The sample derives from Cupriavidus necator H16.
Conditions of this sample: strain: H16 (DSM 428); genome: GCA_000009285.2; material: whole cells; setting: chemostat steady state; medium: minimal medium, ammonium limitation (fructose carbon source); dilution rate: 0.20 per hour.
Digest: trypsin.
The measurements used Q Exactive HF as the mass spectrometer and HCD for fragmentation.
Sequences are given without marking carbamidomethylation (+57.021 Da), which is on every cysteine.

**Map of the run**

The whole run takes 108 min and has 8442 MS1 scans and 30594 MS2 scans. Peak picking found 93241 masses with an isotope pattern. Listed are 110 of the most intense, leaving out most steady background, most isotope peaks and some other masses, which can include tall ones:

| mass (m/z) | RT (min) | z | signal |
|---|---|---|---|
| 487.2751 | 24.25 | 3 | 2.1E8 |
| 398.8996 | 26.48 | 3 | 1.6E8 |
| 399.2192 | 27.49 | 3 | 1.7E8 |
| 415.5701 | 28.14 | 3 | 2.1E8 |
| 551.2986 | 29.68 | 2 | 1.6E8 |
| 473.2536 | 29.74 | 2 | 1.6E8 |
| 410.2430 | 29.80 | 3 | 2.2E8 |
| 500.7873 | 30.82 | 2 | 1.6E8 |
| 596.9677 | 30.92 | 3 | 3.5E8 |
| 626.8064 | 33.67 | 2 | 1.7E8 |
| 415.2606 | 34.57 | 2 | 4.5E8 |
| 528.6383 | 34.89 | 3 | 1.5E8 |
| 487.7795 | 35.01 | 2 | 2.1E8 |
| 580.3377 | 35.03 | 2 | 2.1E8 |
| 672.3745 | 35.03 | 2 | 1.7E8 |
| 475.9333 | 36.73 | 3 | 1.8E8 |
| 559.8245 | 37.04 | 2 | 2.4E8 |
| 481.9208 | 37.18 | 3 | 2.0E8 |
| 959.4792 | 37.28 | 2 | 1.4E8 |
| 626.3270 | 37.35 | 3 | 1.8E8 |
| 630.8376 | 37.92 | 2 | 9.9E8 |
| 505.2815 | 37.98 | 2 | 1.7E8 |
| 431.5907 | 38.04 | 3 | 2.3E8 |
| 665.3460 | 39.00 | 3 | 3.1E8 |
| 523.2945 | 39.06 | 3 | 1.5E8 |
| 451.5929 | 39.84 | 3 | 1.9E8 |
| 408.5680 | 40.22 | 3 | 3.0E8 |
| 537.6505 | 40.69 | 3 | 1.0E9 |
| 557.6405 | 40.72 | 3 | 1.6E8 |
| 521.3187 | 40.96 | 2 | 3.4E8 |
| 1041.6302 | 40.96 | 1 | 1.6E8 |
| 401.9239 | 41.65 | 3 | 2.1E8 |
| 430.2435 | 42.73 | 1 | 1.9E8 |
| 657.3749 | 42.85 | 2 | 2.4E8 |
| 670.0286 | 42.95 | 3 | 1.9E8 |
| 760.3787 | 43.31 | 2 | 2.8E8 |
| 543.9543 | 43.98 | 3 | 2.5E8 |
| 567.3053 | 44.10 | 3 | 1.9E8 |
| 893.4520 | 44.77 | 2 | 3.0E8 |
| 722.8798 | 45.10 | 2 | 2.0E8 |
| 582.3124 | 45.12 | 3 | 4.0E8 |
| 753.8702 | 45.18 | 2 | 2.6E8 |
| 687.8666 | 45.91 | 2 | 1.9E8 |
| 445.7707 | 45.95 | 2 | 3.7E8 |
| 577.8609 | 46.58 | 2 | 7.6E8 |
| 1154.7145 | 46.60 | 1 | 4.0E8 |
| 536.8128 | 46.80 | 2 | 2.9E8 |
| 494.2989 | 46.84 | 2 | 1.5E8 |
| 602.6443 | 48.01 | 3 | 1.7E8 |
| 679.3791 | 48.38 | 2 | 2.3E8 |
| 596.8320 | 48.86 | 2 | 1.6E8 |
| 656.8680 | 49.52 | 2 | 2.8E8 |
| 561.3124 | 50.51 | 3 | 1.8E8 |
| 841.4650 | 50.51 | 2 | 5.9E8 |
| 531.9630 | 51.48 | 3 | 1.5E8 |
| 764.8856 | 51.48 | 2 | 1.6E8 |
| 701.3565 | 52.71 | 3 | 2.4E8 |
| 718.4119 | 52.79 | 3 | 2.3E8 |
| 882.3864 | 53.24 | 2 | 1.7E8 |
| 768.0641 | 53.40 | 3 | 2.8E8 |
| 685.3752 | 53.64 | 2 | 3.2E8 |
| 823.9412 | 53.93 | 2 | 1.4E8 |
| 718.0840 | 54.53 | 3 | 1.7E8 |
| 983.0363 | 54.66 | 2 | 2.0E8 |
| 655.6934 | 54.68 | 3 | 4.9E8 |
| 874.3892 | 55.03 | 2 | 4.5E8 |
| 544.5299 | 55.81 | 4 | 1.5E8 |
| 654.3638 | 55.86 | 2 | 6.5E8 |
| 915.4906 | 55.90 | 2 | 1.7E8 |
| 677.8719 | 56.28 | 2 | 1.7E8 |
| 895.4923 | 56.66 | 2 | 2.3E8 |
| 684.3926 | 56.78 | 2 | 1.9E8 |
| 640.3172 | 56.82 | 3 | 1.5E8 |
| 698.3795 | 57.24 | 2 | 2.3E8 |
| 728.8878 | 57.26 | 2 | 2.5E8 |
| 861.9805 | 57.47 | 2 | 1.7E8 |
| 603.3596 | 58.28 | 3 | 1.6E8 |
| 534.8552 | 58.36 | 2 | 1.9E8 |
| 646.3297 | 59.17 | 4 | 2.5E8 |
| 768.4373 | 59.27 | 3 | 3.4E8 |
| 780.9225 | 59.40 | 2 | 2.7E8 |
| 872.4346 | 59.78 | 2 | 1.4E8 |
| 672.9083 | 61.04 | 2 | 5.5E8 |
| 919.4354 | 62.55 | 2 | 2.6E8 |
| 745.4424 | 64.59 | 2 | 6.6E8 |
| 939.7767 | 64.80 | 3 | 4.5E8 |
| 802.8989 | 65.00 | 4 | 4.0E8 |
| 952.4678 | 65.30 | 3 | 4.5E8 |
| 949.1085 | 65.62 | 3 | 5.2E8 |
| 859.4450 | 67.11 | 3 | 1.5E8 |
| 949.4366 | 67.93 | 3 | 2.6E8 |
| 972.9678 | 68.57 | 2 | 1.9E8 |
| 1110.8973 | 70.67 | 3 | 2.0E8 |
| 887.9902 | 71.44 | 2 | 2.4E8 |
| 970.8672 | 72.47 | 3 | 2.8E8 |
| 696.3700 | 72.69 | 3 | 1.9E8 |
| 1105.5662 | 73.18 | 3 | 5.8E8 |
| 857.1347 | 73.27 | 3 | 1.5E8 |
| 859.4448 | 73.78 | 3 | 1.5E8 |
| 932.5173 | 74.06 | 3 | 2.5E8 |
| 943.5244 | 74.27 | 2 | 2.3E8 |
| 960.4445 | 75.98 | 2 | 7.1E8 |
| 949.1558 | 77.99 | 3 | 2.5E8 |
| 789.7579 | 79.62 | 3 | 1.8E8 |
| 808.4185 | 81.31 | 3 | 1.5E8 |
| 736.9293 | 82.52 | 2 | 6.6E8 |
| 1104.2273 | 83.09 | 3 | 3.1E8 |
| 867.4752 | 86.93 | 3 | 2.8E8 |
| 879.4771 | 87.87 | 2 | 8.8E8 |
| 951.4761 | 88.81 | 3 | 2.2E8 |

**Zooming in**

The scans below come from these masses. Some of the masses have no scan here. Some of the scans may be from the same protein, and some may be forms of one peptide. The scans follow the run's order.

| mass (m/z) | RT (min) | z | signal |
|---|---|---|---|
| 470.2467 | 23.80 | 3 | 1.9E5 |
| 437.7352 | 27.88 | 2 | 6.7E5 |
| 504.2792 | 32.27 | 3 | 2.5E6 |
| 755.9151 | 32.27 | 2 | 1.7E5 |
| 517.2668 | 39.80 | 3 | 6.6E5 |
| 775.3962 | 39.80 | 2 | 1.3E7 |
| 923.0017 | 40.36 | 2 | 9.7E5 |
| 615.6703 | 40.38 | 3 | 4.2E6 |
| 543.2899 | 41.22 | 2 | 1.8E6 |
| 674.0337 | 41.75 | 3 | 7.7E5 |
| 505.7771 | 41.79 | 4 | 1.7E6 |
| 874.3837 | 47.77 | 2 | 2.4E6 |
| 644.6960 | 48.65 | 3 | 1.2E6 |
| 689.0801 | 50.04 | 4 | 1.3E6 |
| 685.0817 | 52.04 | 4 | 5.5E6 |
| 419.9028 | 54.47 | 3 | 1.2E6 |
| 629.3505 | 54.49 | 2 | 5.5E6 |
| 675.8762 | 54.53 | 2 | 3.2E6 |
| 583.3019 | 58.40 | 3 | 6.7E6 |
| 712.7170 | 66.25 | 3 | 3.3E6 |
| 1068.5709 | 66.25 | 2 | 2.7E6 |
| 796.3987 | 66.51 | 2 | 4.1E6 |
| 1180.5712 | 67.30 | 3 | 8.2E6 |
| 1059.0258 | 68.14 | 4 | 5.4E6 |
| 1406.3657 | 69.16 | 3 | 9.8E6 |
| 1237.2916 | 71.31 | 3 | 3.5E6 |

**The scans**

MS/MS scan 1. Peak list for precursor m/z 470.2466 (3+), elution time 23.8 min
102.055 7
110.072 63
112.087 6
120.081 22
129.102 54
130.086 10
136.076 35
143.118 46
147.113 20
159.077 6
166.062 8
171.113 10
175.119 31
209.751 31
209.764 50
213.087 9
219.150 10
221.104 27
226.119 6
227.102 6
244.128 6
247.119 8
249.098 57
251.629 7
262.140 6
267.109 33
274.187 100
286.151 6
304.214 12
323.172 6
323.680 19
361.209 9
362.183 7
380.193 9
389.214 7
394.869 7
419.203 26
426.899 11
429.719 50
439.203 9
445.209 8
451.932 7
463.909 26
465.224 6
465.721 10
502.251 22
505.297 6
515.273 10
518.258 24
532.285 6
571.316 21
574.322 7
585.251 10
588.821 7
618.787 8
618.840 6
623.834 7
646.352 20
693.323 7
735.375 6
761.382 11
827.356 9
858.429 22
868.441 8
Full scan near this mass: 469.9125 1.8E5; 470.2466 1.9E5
Proposed peptides: not identified

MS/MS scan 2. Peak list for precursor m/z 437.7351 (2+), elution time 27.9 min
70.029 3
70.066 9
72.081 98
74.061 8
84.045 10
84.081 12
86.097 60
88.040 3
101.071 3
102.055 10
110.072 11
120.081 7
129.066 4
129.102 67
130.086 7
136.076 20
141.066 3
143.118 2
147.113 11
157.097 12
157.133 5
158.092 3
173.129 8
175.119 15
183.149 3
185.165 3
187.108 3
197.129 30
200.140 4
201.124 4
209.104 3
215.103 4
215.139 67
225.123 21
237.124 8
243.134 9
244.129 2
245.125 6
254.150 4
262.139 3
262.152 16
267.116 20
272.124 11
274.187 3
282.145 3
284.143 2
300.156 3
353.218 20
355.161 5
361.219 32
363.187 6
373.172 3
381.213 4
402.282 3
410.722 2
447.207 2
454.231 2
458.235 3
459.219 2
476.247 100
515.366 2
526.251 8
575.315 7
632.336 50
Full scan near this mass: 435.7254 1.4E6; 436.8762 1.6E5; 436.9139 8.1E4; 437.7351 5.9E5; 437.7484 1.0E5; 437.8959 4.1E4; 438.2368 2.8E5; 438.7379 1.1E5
Proposed peptides:
#1 ELGVDVSR (prob. 99%)
Source protein: Dihydrolipoyllysine-residue acetyltransferase component of pyruvate dehydrogenase complex (pdhB, Q59098)
Interpreted peaks:
y4 476.247
Imm-V 72.081
int(GV-CO) 129.102
a2 215.139
Imm-L/I 86.097
y6 632.336
y3 361.219
b2-H2O 225.123
y2 262.152
y1 175.119
int(GV) 157.097
int(GVD) 272.124
Imm-E-H2O 84.045
a1 102.055
b2 243.134
y5 575.315
y2-NH3 245.125
b4-H2O 381.213
int(VD) 215.103
int(VS) 187.108
y4-H2O 458.235
b3 300.156
Imm-D 88.040
y1-NH3 158.092
b3-H2O 282.145
y4-NH3 459.219

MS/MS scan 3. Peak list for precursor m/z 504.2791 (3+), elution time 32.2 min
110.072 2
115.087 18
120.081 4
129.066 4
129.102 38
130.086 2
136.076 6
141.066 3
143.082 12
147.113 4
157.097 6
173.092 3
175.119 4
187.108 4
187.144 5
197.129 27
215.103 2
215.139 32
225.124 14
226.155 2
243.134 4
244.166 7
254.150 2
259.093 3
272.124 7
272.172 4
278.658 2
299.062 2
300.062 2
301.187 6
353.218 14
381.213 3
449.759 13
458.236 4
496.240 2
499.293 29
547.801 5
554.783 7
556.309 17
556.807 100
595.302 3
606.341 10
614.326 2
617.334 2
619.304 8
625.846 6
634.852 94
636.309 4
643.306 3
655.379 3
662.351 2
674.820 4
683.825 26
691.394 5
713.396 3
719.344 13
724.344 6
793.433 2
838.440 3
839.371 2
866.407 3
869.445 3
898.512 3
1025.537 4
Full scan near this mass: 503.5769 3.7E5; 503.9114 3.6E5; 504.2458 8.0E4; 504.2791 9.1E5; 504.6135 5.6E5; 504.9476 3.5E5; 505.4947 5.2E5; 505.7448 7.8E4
Proposed peptides:
#1 ELGVDVSRVPGTGPK (prob. 99%)
Source protein: Dihydrolipoyllysine-residue acetyltransferase component of pyruvate dehydrogenase complex (pdhB, Q59098)
Interpreted peaks:
y11^2 556.807
y13^2 634.852
y1-H2O 129.102
a2 215.139
y10^2 499.293
int(VP) 197.129
y6 556.309
b2-H2O 225.124
y9^2 449.759
y12^2 606.341
int(GVD) 272.124
y2 244.166
y3 301.187
y13-H2O^2 625.846
int(GV) 157.097
y11-H2O^2 547.801
y14^2 691.394
b2 243.134
int(VS) 187.108
int(DVSR) 458.236
y1 147.113
b4-H2O 381.213
b8-H2O 838.440
y9 898.512
y7 655.379
y2-H2O 226.155
int(VPG) 254.150
b5-H2O 496.240
y6^2 278.658
y1-NH3 130.086
int(VD) 215.103

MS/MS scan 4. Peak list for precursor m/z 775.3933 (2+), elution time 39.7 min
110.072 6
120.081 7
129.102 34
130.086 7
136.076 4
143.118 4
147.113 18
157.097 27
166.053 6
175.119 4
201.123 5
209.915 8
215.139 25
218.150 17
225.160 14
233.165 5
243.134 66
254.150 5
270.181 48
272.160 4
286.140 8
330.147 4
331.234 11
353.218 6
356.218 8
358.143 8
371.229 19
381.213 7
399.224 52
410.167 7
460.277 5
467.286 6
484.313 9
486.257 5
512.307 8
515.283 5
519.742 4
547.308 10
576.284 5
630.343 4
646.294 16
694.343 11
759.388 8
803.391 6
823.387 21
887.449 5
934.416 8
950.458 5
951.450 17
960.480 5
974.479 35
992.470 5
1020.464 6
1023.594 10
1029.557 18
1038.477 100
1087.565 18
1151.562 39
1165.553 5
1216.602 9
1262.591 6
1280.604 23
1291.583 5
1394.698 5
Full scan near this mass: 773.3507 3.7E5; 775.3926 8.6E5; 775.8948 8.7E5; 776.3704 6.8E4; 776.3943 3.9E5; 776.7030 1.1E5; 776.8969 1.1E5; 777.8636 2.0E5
Proposed peptides:
#1 GVLEISQEM[+15.9949]SELAK (prob. 99%)
Source protein: Dihydrolipoyllysine-residue acetyltransferase component of pyruvate dehydrogenase complex (pdhB, Q59098)
Interpreted peaks:
y9 1038.477
int(LE) 243.134
b4 399.224
b3 270.181
y10 1151.562
y9-CH4SO 974.479
a2 129.102
b2 157.097
int(LE-CO) 215.139
y11 1280.604
y7 823.387
a4 371.229
y10-CH4SO 1087.565
y1 147.113
y2 218.150
y8 951.450
y6 694.343
y3 331.234
y5 547.308
a5 484.313
y11-CH4SO 1216.602
y8-NH3 934.416
y7-CH4SO 759.388
int(LEI) 356.218
b5 512.307
y1-NH3 130.086
b4-H2O 381.213
y9-H2O 1020.464
y11-H2O 1262.591
y2-NH3 201.123
y10^2 576.284
y8-CH4SO 887.449
y4 460.277
y9^2 519.742
y6-CH4SO 630.343

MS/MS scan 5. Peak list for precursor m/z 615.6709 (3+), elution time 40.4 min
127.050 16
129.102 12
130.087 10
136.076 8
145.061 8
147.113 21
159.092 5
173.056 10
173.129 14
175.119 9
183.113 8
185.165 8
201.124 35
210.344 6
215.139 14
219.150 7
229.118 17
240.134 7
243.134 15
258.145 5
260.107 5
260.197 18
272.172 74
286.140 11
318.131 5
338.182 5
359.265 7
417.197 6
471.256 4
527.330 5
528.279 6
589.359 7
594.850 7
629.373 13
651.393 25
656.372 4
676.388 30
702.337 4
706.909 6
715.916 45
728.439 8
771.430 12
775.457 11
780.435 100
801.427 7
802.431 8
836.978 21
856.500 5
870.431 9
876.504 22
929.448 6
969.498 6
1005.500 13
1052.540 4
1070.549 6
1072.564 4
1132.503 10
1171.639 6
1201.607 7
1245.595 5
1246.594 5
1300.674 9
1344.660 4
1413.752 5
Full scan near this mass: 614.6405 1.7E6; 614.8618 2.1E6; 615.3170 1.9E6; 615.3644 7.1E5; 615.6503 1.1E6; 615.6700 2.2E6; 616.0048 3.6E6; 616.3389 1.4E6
Proposed peptides:
#1 GDIEEIRGVTVSTEVIK (prob. 99%)
Source protein: Putative transcriptional regulator (Ypuh-like) (scpB, Q0K9B5)
Interpreted peaks:
y14^2 780.435
y13^2 715.916
int(VT) 201.124
y6 676.388
y12^2 651.393
y8 876.504
y15^2 836.978
y1 147.113
y2 260.197
int(DI) 229.118
int(IE) 243.134
int(IE-CO) 215.139
int(VT-CO) 173.129
y1-H2O 129.102
y14-H2O^2 771.430
b3 286.140
y7 775.457
b2 173.056
y1-NH3 130.087
b8 870.431
int(VT-H2O) 183.113
a2 145.061
y11^2 594.850
y5 589.359
y3 359.265
b10 1070.549
y13-H2O^2 706.909
int(EEIR) 528.279
int(VSTE) 417.197
b9 969.498
a3 258.145
int(STE) 318.131
b10-H2O 1052.540

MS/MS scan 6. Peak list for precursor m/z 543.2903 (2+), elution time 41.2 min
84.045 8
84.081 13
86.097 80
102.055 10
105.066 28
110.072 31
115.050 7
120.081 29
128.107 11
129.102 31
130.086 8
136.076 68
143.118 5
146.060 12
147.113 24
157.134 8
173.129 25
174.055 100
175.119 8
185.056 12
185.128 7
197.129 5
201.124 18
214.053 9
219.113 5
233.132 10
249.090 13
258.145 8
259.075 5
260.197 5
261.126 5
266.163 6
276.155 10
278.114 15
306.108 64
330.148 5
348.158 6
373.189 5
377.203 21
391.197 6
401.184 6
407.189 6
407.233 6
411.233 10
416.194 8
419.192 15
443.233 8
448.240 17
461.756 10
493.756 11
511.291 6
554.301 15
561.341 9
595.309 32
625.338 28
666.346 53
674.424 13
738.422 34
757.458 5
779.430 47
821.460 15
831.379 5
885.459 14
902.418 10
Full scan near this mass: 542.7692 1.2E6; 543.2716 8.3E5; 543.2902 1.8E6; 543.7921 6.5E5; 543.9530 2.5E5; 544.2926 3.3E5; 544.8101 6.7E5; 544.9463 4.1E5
Proposed peptides:
#1 VTM[+15.9949]LAFM[+15.9949]IK (prob. 99%)
Source protein: Dihydrolipoyllysine-residue acetyltransferase component of pyruvate dehydrogenase complex (pdhB, Q59098)
Interpreted peaks:
Imm-L/I 86.097
y6 738.422
y1-H2O 129.102
Imm-F 120.081
y5 625.338
a2 173.129
y1 147.113
b2 201.124
y4 554.301
y7-CH4SO 821.460
y7 885.459
y6-CH4SO 674.424
Imm-K-NH3 84.081
y8^2 493.756
y7-CH4SO^2 411.233
y8-CH4SO^2 461.756
y5-CH4SO 561.341
y1-NH3 130.086
y7^2 443.233
b3 348.158
y3 407.233
p-CH4SO^2 511.291
y2 260.197
b3-H2O 330.148

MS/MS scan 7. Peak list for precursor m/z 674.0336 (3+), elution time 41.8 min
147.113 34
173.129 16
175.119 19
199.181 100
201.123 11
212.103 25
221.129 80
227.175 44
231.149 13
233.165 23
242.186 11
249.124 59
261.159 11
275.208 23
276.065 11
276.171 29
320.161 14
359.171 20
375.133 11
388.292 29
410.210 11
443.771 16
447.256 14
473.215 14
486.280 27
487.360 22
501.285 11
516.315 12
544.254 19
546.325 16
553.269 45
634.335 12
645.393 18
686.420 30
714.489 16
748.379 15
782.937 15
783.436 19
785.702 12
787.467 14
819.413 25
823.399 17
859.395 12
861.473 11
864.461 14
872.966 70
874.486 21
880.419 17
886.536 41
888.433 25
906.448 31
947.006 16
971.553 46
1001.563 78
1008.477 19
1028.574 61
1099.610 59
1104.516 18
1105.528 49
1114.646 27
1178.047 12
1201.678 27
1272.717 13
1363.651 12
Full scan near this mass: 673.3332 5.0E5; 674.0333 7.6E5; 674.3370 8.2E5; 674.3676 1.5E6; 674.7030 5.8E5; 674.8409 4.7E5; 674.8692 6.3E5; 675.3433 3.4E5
Proposed peptides:
#1 KFPNFNASLDGDNLVLKK (prob. 99%)
Source protein: Dihydrolipoyllysine-residue acetyltransferase component of pyruvate dehydrogenase complex (pdhB, Q59098)
Interpreted peaks:
y9 1001.563
y16^2 872.966
y8 886.536
y1 147.113
b8 906.448
b2 276.171
y3 388.292
y11 1201.678
y10 1114.646
b7 819.413
b8-H2O 888.433
y2 275.208
y4 487.360
int(FPN) 359.171
int(PNFNA) 544.254
y6 714.489
y8^2 443.771
b6 748.379
int(PNFN) 473.215
y12 1272.717
b5 634.335
y9^2 501.285
b7^2 410.210

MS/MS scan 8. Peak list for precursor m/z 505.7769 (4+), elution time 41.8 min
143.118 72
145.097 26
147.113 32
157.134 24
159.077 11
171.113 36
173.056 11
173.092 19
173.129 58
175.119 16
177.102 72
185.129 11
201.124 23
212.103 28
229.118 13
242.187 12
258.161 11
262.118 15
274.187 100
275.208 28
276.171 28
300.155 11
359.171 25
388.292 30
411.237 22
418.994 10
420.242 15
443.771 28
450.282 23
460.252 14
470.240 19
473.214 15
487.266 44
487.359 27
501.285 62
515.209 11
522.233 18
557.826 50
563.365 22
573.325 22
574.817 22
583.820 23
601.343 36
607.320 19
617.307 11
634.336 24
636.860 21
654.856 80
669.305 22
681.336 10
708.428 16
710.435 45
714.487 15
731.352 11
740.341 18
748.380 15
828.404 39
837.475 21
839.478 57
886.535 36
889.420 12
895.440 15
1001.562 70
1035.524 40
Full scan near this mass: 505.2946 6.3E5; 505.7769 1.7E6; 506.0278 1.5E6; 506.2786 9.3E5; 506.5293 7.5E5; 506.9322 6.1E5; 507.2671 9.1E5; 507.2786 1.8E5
The same neutral mass as scan 7, at another charge and at about the same time. The peaks in common include that scan's y2, y3, y4, y6, y8, y8^2, y9 and y9^2.
Proposed peptides:
#1 KFPNFNASLDGDNLVLKK (prob. 99%)
Source protein: Dihydrolipoyllysine-residue acetyltransferase component of pyruvate dehydrogenase complex (pdhB, Q59098)
Interpreted peaks:
y9 1001.562
y9^2 501.285
y10^2 557.826
b4 487.266
y11^2 601.343
y8 886.535
y1 147.113
y3 388.292
y8^2 443.771
b2 276.171
y2 275.208
y4 487.359
int(FPN) 359.171
b5 634.336
y12^2 636.860
b4-NH3 470.240
int(PNFN) 473.214
y6 714.487
b6 748.380
b8-NH3 889.420
b5-NH3 617.307
b2-H2O 258.161
b6-NH3 731.352

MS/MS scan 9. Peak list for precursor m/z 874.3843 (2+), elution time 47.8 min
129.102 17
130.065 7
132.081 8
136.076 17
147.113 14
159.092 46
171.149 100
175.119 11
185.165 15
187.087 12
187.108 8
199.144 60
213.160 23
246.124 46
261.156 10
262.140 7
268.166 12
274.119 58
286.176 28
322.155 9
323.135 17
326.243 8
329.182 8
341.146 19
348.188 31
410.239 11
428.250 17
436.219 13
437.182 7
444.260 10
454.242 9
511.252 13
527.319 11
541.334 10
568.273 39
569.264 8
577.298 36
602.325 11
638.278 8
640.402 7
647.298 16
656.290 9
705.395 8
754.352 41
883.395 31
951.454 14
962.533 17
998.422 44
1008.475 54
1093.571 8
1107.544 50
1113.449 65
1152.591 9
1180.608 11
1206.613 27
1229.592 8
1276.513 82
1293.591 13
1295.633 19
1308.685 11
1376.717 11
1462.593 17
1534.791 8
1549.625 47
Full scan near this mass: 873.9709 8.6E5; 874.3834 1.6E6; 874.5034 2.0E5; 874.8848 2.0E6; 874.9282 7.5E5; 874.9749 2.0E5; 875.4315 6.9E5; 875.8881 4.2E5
Proposed peptides: unidentified
Seems to contain ions of: VISAGLVVGGEYGEGALR (2+, m/z 873.97): y1 175.119, b2 213.160, b5 428.250, b6 541.334, y6 602.325, b7 640.402, y9 951.454, y10 1008.475, y11 1107.544, y12 1206.613, y14 1376.717, y16 1534.791

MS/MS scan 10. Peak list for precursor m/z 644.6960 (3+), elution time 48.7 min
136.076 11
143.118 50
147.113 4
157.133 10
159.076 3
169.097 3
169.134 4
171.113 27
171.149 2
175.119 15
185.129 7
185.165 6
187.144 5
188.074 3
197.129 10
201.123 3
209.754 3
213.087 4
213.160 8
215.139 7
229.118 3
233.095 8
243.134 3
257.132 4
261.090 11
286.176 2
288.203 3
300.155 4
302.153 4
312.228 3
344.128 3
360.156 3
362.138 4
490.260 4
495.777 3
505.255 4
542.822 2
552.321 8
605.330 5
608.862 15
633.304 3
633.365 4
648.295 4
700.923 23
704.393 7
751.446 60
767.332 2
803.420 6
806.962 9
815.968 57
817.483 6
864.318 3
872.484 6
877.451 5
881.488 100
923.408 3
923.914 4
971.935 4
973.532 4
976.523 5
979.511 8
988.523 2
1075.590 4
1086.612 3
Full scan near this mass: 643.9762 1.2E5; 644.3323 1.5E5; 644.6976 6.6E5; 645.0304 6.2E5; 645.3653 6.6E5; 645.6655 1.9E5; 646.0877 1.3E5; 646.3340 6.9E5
Proposed peptides:
#1 AVMETLAIIAYRQPVTR (prob. 99%)
Source protein: Putative transcriptional regulator (Ypuh-like) (scpB, Q0K9B5)
Interpreted peaks:
y15^2 881.488
y13^2 751.446
y14^2 815.968
a2 143.118
b2 171.113
y12^2 700.923
y1 175.119
y10^2 608.862
int(ME) 261.090
Imm-Y 136.076
int(PV) 197.129
int(LA-CO) 157.133
y14-H2O^2 806.962
int(ME-CO) 233.095
y9^2 552.321
int(LA) 185.129
int(TL) 215.139
y15-H2O^2 872.484
int(TL-CO) 187.144
int(MET) 362.138
b3 302.153
int(PV-CO) 169.134
int(VT) 201.123
y9-NH3 1086.612
y8^2 495.777
int(MET-H2O) 344.128
int(VME) 360.156
int(TLA) 286.176

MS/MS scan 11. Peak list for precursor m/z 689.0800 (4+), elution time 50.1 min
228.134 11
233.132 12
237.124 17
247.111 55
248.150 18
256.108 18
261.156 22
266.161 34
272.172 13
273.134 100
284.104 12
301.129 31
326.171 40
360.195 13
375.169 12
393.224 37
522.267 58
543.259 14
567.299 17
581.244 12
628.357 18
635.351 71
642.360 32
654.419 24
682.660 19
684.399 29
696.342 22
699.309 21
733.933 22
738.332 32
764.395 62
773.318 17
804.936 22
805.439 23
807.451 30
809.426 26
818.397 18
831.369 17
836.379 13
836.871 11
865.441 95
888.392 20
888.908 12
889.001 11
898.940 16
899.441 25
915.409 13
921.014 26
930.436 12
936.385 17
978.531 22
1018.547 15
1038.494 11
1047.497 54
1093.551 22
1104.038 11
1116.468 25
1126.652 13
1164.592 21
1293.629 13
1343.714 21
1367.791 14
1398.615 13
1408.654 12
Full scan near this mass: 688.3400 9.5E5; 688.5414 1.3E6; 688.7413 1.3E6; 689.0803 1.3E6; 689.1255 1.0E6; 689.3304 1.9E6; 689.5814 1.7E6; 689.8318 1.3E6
Proposed peptides:
#1 NWVM[+15.9949]IPHVTNHDEADITELEAFR (prob. 99%)
Source protein: Dihydrolipoyllysine-residue acetyltransferase component of pyruvate dehydrogenase complex (pdhB, Q59098)
Interpreted peaks:
a2 273.134
y7 865.441
y5 635.351
y6 764.395
y4 522.267
int(VM[+15.9949]) 247.111
y18^2 1047.497
y3 393.224
b2 301.129
y9 1093.551
y8 978.531
y10 1164.592
b15^2 888.392
y21^3 818.397
y11 1293.629
int(VM[+15.9949]I) 360.195
b2-NH3 284.104
y16^2 930.436
y12 1408.654
y19^2 1104.038
y18-H2O^2 1038.494

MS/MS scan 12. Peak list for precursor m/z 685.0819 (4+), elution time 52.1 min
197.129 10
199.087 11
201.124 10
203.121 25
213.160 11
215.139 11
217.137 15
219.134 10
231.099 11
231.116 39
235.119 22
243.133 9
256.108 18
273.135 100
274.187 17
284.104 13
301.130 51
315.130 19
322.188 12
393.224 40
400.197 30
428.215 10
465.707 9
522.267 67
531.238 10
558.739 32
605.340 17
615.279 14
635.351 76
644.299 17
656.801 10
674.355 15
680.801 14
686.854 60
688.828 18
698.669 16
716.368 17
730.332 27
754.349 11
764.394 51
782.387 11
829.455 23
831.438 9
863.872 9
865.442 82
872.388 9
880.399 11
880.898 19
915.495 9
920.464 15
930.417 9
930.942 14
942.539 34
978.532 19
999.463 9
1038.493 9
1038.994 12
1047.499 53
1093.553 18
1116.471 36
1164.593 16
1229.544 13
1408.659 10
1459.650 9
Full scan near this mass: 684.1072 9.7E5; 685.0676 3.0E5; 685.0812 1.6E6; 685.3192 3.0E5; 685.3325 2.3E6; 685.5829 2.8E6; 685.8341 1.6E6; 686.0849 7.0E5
Compared with scan 11, this peptide measures about 15.99 Da lighter. Recurring here: scan 11's y5, y6, y7, y8, y9, y10, y12 and y18^2. Moved by the same mass, divided by the ion's charge: scan 11's b15^2 to 880.399.
Proposed peptides:
#1 NWVMIPHVTNHDEADITELEAFR (prob. 99%)
Source protein: Dihydrolipoyllysine-residue acetyltransferase component of pyruvate dehydrogenase complex (pdhB, Q59098)
Interpreted peaks:
a2 273.135
y7 865.442
y5 635.351
y4 522.267
y18^2 1047.499
y6 764.394
b2 301.130
y3 393.224
int(VM) 231.116
b3 400.197
int(VM-CO) 203.121
int(PH) 235.119
b15^2 iso1 880.898
y8 978.532
y9 1093.553
y10 1164.593
y18^3 698.669
b2-NH3 284.104
y18-NH3^2 1038.994
y2 322.188
b15^2 880.399
int(IT) 215.139
int(TE) 231.099
y12 1408.659
int(IT-H2O) 197.129
int(VT) 201.124
b4 531.238
y15-NH3^2 872.388
int(EL) 243.133
y18-H2O^2 1038.493

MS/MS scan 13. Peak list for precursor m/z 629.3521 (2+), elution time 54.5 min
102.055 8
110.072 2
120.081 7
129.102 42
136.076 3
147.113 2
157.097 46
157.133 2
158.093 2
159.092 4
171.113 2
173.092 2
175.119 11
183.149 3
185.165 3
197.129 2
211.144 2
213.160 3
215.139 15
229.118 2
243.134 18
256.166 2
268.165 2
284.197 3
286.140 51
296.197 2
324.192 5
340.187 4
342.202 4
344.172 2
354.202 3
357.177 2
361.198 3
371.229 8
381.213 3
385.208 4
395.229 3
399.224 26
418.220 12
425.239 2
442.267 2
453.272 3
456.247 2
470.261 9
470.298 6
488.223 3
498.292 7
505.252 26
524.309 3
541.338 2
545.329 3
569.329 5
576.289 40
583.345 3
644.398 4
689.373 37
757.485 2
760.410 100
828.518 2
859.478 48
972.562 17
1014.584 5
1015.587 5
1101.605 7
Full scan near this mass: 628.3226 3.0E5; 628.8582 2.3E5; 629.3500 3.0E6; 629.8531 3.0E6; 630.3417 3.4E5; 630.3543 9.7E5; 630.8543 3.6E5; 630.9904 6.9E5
Proposed peptides:
#1 GVELVALASGWR (prob. 99%)
Source protein: Putative transcriptional regulator (Ypuh-like) (scpB, Q0K9B5)
Interpreted peaks:
y7 760.410
b3 286.140
y8 859.478
b2 157.097
a2 129.102
y5 576.289
y6 689.373
b4 399.224
y4 505.252
int(EL) 243.134
y9 972.562
int(EL-CO) 215.139
y3 418.220
y1 175.119
Imm-E 102.055
a4 371.229
b5 498.292
y10 1101.605
a5 470.298
int(VEL-H2O) 324.192
b6 569.329
int(VEL) 342.202
Imm-W 159.092
y2 361.198
int(LV) 213.160
int(LV-CO) 185.165
int(LVA) 284.197
y4-NH3 488.223
b4-H2O 381.213
int(ALA) 256.166
y1-NH3 158.093
int(VE) 229.118
a6 541.338
y2-NH3 344.172
int(VA) 171.113

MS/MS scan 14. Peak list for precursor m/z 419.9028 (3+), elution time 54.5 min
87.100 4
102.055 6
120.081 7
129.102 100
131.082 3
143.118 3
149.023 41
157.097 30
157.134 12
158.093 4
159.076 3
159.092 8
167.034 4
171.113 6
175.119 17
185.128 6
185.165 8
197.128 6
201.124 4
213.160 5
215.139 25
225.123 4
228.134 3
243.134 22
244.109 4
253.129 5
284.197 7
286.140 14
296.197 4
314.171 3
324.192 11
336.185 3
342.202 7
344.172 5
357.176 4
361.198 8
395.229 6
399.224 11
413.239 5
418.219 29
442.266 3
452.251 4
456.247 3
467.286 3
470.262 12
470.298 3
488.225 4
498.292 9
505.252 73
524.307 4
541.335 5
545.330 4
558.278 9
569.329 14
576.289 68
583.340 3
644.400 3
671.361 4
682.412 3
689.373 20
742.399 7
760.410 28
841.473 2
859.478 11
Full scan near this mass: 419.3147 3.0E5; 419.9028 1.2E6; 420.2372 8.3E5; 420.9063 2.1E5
The same neutral mass as scan 13, at another charge and at about the same time. Shared peaks include scan 13's y1, y2, y3, y4, y5, y6, y7 and y8.
Proposed peptides:
#1 GVELVALASGWR (prob. 99%)
Source protein: Putative transcriptional regulator (Ypuh-like) (scpB, Q0K9B5)
Interpreted peaks:
a2 129.102
y4 505.252
y5 576.289
b2 157.097
y3 418.219
y7 760.410
int(EL-CO) 215.139
int(EL) 243.134
y6 689.373
y1 175.119
b3 286.140
b6 569.329
int(AL-CO) 157.134
b4 399.224
y8 859.478
int(VEL-H2O) 324.192
b5 498.292
y5-H2O 558.278
int(LV-CO) 185.165
Imm-W 159.092
y2 361.198
int(VEL) 342.202
int(LVA) 284.197
y7-H2O 742.399
int(AL) 185.128
int(VA) 171.113
Imm-E 102.055
y4^2 253.129
a6 541.335
int(LV) 213.160
y2-NH3 344.172
int(ELVA) 413.239
int(EL-H2O) 225.123
y1-NH3 158.093
y4-NH3 488.225
y6-H2O 671.361
int(GW) 244.109
int(VA-CO) 143.118
int(AS) 159.076
y6-H2O^2 336.185
b7 682.412
int(AS-CO) 131.082
a5 470.298
y8-H2O 841.473

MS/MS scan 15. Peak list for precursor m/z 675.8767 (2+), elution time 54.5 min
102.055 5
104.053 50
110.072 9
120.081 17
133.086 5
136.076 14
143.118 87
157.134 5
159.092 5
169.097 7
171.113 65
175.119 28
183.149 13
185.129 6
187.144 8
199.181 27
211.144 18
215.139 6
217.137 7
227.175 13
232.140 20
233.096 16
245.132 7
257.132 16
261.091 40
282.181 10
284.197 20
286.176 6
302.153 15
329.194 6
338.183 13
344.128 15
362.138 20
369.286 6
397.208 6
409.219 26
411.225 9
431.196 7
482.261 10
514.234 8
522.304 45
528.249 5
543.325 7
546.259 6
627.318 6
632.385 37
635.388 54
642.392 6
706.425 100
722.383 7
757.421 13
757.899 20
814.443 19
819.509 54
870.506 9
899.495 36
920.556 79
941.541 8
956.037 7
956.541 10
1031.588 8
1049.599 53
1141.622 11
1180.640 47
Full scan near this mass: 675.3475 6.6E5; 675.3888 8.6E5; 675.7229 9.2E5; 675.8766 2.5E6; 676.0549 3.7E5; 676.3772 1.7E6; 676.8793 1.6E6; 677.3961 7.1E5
Relative to scan 10, this peptide measures about 581.33 Da lighter. The peaks in common include that scan's b2, b3 and y1.
Proposed peptides:
#1 AVMETLAIIAYR (prob. 99%)
Source protein: Putative transcriptional regulator (Ypuh-like) (scpB, Q0K9B5)
Interpreted peaks:
y6 706.425
a2 143.118
y8 920.556
b2 171.113
y7 819.509
y5 635.388
y9 1049.599
Imm-M 104.053
y10 1180.640
y4 522.304
int(ME) 261.091
y1 175.119
int(II-CO) 199.181
y3 409.219
int(MET) 362.138
int(ME-CO) 233.096
b3 302.153
int(MET-H2O) 344.128
Imm-Y 136.076
int(II) 227.175
y2 338.183
int(TL-CO) 187.144
y9-H2O 1031.588
b5-H2O 514.234
b4 431.196
int(TL) 215.139
int(TLA) 286.176
b6-H2O 627.318
int(LA) 185.129
Imm-E 102.055
int(LA-CO) 157.134

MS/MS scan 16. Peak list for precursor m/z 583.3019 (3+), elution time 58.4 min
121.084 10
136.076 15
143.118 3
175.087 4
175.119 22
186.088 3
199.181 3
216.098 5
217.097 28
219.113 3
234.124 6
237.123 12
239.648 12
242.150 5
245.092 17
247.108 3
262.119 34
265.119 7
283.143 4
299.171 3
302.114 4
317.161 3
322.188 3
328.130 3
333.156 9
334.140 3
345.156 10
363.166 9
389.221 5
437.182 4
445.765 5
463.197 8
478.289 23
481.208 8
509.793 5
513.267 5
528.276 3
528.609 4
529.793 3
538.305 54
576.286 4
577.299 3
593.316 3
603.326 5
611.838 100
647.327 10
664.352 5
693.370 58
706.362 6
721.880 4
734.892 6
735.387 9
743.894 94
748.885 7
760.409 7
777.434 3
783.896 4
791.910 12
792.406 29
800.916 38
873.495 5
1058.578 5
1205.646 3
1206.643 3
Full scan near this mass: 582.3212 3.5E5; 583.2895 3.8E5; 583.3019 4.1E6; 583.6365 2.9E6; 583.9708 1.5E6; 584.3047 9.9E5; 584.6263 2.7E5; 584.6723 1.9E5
Proposed peptides:
#1 FNTYFGQLLADFRR (prob. 99%)
Source protein: Dihydrolipoyllysine-residue acetyltransferase component of pyruvate dehydrogenase complex (pdhB, Q59098)
Interpreted peaks:
y10^2 611.838
y12^2 743.894
y11^2 693.370
y9^2 538.305
y13^2 800.916
b2 262.119
y13-NH3^2 792.406
y3 478.289
y1 175.119
b2-NH3 245.092
Imm-Y 136.076
y3^2 239.648
int(TY-CO) 237.123
y13-H2O^2 791.910
b3-H2O 345.156
y5-NH3 647.327
b3 363.166
int(FGQ) 333.156
y12-NH3^2 735.387
y6-NH3 760.409
int(TY) 265.119
y12-H2O^2 734.892
a2 234.124
y9-NH3 1058.578
y5 664.352
int(NT) 216.098
int(QL) 242.150
y7^2 445.765
y10-NH3^2 603.326
y7-NH3 873.495
y8^2 509.793
y6^2 389.221
y4-NH3 576.286
int(GQ) 186.088
int(ADF) 334.140
y4 593.316
y6 777.434
int(GQL) 299.171
int(TY-H2O) 247.108
y10-NH3 iso1 1206.643
y10-NH3 1205.646
y9-NH3^2 529.793
p-H2O^3 577.299

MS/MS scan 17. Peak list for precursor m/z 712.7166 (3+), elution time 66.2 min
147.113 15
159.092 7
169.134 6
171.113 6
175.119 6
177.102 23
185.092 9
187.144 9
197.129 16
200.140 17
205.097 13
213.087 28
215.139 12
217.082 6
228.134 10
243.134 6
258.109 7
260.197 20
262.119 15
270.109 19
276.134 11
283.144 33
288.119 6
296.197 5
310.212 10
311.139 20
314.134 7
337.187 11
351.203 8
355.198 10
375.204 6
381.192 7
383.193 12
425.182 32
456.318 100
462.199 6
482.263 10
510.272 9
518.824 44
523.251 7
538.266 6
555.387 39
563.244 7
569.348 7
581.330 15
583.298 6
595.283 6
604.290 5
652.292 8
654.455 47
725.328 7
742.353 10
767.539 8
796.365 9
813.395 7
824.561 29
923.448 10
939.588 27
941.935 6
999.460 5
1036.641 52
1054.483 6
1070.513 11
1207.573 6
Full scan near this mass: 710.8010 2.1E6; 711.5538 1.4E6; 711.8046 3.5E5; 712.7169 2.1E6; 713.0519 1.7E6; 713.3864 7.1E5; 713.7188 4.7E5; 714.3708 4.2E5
Proposed peptides:
#1 YFNIGFAADTPN[+0.9840]GLVVPVIK (prob. 99%)
Source protein: Dihydrolipoyllysine-residue acetyltransferase component of pyruvate dehydrogenase complex (pdhB, Q59098)
Interpreted peaks:
y4 456.318
y10 1036.641
y6 654.455
y10^2 518.824
y5 555.387
a2 283.144
b3 425.182
y8 824.561
int(PN[+0.9840]) 213.087
y9 939.588
int(GF-CO) 177.102
b2 311.139
y2 260.197
int(PN[+0.9840]G) 270.109
int(NI-CO) 200.140
int(VP) 197.129
y1 147.113
int(FN) 262.119
int(PN[+0.9840]GLVV) 581.330
int(GF) 205.097
int(PN[+0.9840]GL) 383.193
int(GFA) 276.134
int(PN[+0.9840]GLV) 482.263
int(NI) 228.134
int(PVI) 310.212
b6 742.353
b7-NH3 796.365
int(PN[+0.9840]-CO) 185.092
a4 510.272
y7 767.539
b6-NH3 725.328
int(AAD) 258.109
int(DTP) 314.134
b7 813.395
y11^2 569.348
b4 538.266
int(VP-CO) 169.134
int(IG) 171.113
int(FNI) 375.204
int(DT) 217.082
b5 595.283
int(ADT) 288.119
b9 999.460
int(VVP) 296.197

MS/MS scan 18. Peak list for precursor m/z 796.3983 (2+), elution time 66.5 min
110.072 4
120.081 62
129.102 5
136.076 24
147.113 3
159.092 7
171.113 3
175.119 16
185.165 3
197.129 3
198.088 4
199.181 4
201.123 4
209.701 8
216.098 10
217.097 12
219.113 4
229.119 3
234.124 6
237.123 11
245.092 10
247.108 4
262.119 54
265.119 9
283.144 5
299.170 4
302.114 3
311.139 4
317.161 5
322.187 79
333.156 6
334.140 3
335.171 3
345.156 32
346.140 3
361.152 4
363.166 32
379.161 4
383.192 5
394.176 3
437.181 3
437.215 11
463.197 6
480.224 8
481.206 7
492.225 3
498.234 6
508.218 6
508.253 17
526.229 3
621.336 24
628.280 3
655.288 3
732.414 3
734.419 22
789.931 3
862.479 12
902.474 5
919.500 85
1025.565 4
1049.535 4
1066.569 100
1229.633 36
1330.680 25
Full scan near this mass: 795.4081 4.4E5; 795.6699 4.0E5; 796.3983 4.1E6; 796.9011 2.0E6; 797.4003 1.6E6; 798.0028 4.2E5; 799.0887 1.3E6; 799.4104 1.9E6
Compared with scan 16, this peptide measures about 156.10 Da lighter. Recurring here: that scan's b2, b3 and y1. Moved by the same mass: scan 16's y3 to 322.187 (y2 here), y4 to 437.215 (y3 here), y5 to 508.253 (y4 here), y6 to 621.336 (y5 here).
Proposed peptides:
#1 FNTYFGQLLADFR (prob. 99%)
Source protein: Dihydrolipoyllysine-residue acetyltransferase component of pyruvate dehydrogenase complex (pdhB, Q59098)
Interpreted peaks:
y9 1066.569
y8 919.500
y2 322.187
Imm-F 120.081
b2 262.119
y10 1229.633
b3-H2O 345.156
b3 363.166
y11 1330.680
Imm-Y 136.076
y5 621.336
y6 734.419
y4 508.253
y1 175.119
y7 862.479
int(TY-CO) 237.123
y3 437.215
b2-NH3 245.092
int(NT) 216.098
int(TY) 265.119
int(FGQ) 333.156
b4-H2O 508.218
a4 498.234
a2 234.124
y8-NH3 902.474
int(YF-CO) 283.144
int(NTY-H2O) 361.152
int(NTY) 379.161
int(TY-H2O) 247.108
int(NT-H2O) 198.088
y9-NH3 1049.535
int(YF) 311.139
int(GQL) 299.170
b4 526.229
b3-NH3 346.140
int(ADF) 334.140
a3 335.171
b5-H2O 655.288

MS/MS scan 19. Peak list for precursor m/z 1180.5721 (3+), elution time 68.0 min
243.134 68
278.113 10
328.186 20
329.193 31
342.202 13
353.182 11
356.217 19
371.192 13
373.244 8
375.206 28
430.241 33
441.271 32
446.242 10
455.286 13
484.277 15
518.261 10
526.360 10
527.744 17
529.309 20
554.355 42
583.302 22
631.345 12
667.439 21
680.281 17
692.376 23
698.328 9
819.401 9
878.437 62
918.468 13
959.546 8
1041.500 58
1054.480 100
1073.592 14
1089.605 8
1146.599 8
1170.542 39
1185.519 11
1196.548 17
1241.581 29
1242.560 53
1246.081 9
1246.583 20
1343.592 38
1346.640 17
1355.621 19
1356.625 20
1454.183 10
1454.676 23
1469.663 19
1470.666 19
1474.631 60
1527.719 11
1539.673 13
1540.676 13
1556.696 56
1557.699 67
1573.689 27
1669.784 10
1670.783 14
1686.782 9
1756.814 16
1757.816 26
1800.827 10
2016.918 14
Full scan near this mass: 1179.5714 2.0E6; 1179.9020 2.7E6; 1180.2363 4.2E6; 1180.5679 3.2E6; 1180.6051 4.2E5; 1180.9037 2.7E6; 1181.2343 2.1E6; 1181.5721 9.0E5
Proposed peptides: unknown
Seems to contain ions of: IELQFSESLVTQFSGANLVMTGMPGMADHAPMK (3+, m/z 1179.91): b2 243.134, b3 356.217, y3 375.206, y4 446.242, b4 484.277, y5 583.302, b5 631.345, y6 698.328, y10 1054.480, b10 1146.599, y11 1185.519, y13 1343.592, y14 1474.631, y16 1686.782, y17 1800.827

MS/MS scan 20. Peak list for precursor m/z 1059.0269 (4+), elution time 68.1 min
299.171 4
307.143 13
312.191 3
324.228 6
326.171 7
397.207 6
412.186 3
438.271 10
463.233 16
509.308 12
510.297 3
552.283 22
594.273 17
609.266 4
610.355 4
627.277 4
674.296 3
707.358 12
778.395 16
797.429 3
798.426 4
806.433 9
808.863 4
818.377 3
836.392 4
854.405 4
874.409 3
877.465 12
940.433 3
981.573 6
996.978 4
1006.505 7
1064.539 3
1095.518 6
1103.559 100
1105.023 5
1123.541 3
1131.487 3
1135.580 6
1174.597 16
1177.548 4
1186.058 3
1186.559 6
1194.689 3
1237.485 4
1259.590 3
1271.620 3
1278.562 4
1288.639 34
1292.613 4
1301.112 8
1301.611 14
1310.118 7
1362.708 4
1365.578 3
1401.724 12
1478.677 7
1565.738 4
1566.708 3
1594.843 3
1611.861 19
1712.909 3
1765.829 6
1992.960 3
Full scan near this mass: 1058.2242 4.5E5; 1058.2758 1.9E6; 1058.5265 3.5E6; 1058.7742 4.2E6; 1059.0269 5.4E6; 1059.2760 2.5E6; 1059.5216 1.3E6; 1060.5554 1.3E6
Proposed peptides:
#1 LKPDQM[+15.9949]QGGCFSISSLGGLGGTYFTPIINAPEVAIMGVCK via the M+3 peak (prob. 70%)
#2 LKPDQM[+15.9949]QGGCFSISSLGGIGGTYFTPIINAPEVAIMGVCK via the M+3 peak (prob. 30%)
Leucine and isoleucine cannot be told apart here.
Source protein: Dihydrolipoyllysine-residue acetyltransferase component of pyruvate dehydrogenase complex (pdhB, Q59098)
Interpreted peaks (first sequence):
y10 1103.559
y12 1288.639
y10^2 552.283
y15 1611.861
y5 594.273
y7 778.395
y11 1174.597
y4 463.233
b25-NH3^2 1301.611
y2 307.143
int(PIINA) 509.308
y13 1401.724
y8 877.465
y6 707.358
int(PIIN) 438.271
y15^2 806.433
b25-H2O^2 1301.112
b13 1478.677
int(PEV) 326.171
y9 1006.505
b25^2 1310.118
b22-H2O^2 1095.518
int(PII) 324.228
b16 1765.829
b23^2 iso1 1186.559
int(APEV) 397.207
b23-NH3^2 1177.548
b11 1278.562
b19^2 996.978
int(INA) 299.171
y15-H2O^2 797.429
b18^2 940.433
b23^2 1186.058
y15-NH3 1594.843
b19 1992.960
y16 1712.909
b24^2 1259.590
b12-H2O^2 674.296
y12-NH3 1271.620
int(TPI) 312.191
b10 1131.487
b16-H2O^2 874.409
int(TYF) 412.186

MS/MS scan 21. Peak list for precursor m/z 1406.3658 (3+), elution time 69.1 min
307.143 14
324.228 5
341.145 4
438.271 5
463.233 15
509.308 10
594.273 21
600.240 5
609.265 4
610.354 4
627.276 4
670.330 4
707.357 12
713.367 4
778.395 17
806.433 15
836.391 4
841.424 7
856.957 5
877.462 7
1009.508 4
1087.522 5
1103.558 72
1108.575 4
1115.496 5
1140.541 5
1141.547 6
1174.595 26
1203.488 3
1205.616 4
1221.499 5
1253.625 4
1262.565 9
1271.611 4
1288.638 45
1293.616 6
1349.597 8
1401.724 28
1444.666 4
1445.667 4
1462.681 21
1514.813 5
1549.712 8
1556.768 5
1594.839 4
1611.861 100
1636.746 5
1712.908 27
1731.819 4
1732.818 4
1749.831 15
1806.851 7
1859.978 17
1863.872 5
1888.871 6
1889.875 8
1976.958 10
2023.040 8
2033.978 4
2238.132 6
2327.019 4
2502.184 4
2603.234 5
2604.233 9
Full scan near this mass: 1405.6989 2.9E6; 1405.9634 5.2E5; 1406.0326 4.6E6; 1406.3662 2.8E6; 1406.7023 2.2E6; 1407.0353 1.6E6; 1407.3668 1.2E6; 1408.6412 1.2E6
Proposed peptides:
#1 LKPDQMQGGCFSISSLGGLGGTYFTPIINAPEVAIMGVCK via the M+3 peak (prob. 70%)
#2 LKPDQMQGGCFSISSLGGIGGTYFTPIINAPEVAIMGVCK via the M+3 peak (prob. 30%)
Leucine and isoleucine cannot be told apart here.
Source protein: Dihydrolipoyllysine-residue acetyltransferase component of pyruvate dehydrogenase complex (pdhB, Q59098)
Interpreted peaks (first sequence):
y15 1611.861
y10 1103.558
y12 1288.638
y13 1401.724
y16 1712.908
y11 1174.595
y5 594.273
b13 1462.681
y17 1859.978
y7 778.395
y15^2 806.433
y4 463.233
b16 1749.831
y2 307.143
y6 707.357
b19 1976.958
int(PIINA) 509.308
b25 iso1 2604.233
b11 1262.565
b14 1549.712
b12 1349.597
y18 2023.040
b7 841.424
y8 877.462
b17 1806.851
y21 2238.132
int(PIIN) 438.271
b10 1115.496
int(PDQMQ) 600.240
b25 2603.234
b15 1636.746
y14 1514.813
b22-H2O^2 1087.522
int(PII) 324.228
y16^2 856.957
b18 1863.872
b13-NH3 1445.667
b16-H2O iso1 1732.818
int(PDQ) 341.145
b13-H2O 1444.666
b6 713.367
b20 2033.978
y12-NH3 1271.611
y15-NH3 1594.839
b16-H2O 1731.819
b24 2502.184

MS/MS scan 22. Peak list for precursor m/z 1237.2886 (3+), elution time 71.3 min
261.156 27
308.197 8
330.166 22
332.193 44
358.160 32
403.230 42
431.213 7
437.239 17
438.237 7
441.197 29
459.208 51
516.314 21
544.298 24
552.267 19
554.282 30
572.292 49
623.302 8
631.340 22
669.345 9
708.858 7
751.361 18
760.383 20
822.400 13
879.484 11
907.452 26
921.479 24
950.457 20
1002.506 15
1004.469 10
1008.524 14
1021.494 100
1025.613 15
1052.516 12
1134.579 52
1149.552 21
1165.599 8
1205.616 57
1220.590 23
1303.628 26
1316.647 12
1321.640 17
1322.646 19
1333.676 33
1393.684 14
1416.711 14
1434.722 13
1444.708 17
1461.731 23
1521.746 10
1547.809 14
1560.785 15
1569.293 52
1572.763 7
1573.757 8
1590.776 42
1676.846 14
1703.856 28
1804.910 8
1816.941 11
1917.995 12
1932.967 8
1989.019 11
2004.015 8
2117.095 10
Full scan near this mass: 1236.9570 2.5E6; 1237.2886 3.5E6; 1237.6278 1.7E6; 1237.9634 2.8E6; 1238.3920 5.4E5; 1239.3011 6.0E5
Proposed peptides:
#1 TLDELPPLEDAQAQAQATLLEQQAINFEDLAANK via the M+1 peak (prob. 98%)
Source protein: Putative transcriptional regulator (Ypuh-like) (scpB, Q0K9B5)
Interpreted peaks:
y9 1021.494
y11 1205.616
y29^2 1569.293
y10 1134.579
b4 459.208
b5 572.292
y3 332.193
y14 1590.776
y4 403.230
y12 1333.676
int(LDE) 358.160
b5-H2O 554.282
b4-H2O 441.197
y15 1703.856
y2 261.156
y8 907.452
a5 544.298
y13 1461.731
y6 631.340
b3 330.166
y5 516.314
y7 760.383
int(PPLED) 552.267
b12 1322.646
y13-NH3 1444.708
int(ELPP) 437.239
y29-NH3^2 1560.785
b13 1393.684
b9 1008.524
y12-NH3 1316.647
y17 1917.995
b8 879.484
y16 1816.941
y18 1989.019
y19 2117.095
b14 1521.746
y9-NH3 1004.469
b6 669.345
y14-NH3 1573.757
int(LPP) 308.197
int(PPLEDA) 623.302
a4 431.213
y14-H2O 1572.763

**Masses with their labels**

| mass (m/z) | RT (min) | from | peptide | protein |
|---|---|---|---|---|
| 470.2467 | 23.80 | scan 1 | unlabelled | - |
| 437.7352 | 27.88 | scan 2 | ELGVDVSR | pdhB |
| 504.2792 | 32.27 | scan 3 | ELGVDVSRVPGTGPK | pdhB |
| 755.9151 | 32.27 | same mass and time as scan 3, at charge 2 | ELGVDVSRVPGTGPK | pdhB |
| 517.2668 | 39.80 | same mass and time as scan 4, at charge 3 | GVLEISQEM[+15.9949]SELAK | pdhB |
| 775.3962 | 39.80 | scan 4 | GVLEISQEM[+15.9949]SELAK | pdhB |
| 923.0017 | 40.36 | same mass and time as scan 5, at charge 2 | GDIEEIRGVTVSTEVIK | scpB |
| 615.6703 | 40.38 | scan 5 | GDIEEIRGVTVSTEVIK | scpB |
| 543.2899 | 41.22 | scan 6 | VTM[+15.9949]LAFM[+15.9949]IK | pdhB |
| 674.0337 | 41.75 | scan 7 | KFPNFNASLDGDNLVLKK | pdhB |
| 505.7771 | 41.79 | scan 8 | KFPNFNASLDGDNLVLKK | pdhB |
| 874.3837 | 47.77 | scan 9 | unlabelled | - |
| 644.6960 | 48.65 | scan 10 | AVMETLAIIAYRQPVTR | scpB |
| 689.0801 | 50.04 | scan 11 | NWVM[+15.9949]IPHVTNHDEADITELEAFR | pdhB |
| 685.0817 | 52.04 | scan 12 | NWVMIPHVTNHDEADITELEAFR | pdhB |
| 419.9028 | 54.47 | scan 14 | GVELVALASGWR | scpB |
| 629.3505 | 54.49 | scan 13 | GVELVALASGWR | scpB |
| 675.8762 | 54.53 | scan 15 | AVMETLAIIAYR | scpB |
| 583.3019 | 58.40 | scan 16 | FNTYFGQLLADFRR | pdhB |
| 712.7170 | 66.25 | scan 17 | YFNIGFAADTPN[+0.9840]GLVVPVIK | pdhB |
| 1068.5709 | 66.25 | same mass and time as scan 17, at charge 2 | YFNIGFAADTPN[+0.9840]GLVVPVIK | pdhB |
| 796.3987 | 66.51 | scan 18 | FNTYFGQLLADFR | pdhB |
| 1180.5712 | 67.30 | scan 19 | unlabelled | - |
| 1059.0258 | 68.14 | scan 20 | LKPDQM[+15.9949]QGGCFSISSLGGLGGTYFTPIINAPEVAIMGVCK via the M+3 peak (I or L uncertain) | pdhB |
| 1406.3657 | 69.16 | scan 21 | LKPDQMQGGCFSISSLGGLGGTYFTPIINAPEVAIMGVCK via the M+3 peak (I or L uncertain) | pdhB |
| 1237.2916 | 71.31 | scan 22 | TLDELPPLEDAQAQAQATLLEQQAINFEDLAANK via the M+1 peak | scpB |

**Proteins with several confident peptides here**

- Scans 2, 3, 4, 6, 7, 8, 11, 12, 16, 17, 18, 20 and 21: 10 peptides of Dihydrolipoyllysine-residue acetyltransferase component of pyruvate dehydrogenase complex (pdhB, Q59098). These scans cover residues 261-275, 346-368, 382-390, 398-435, 441-454, 461-500 and 537-550 of its 553 residues.
- Scans 5, 10, 13, 14, 15 and 22: 5 peptides of Putative transcriptional regulator (Ypuh-like) (scpB, Q0K9B5). These scans cover residues 54-65, 90-123 and 160-193 of its 284 residues.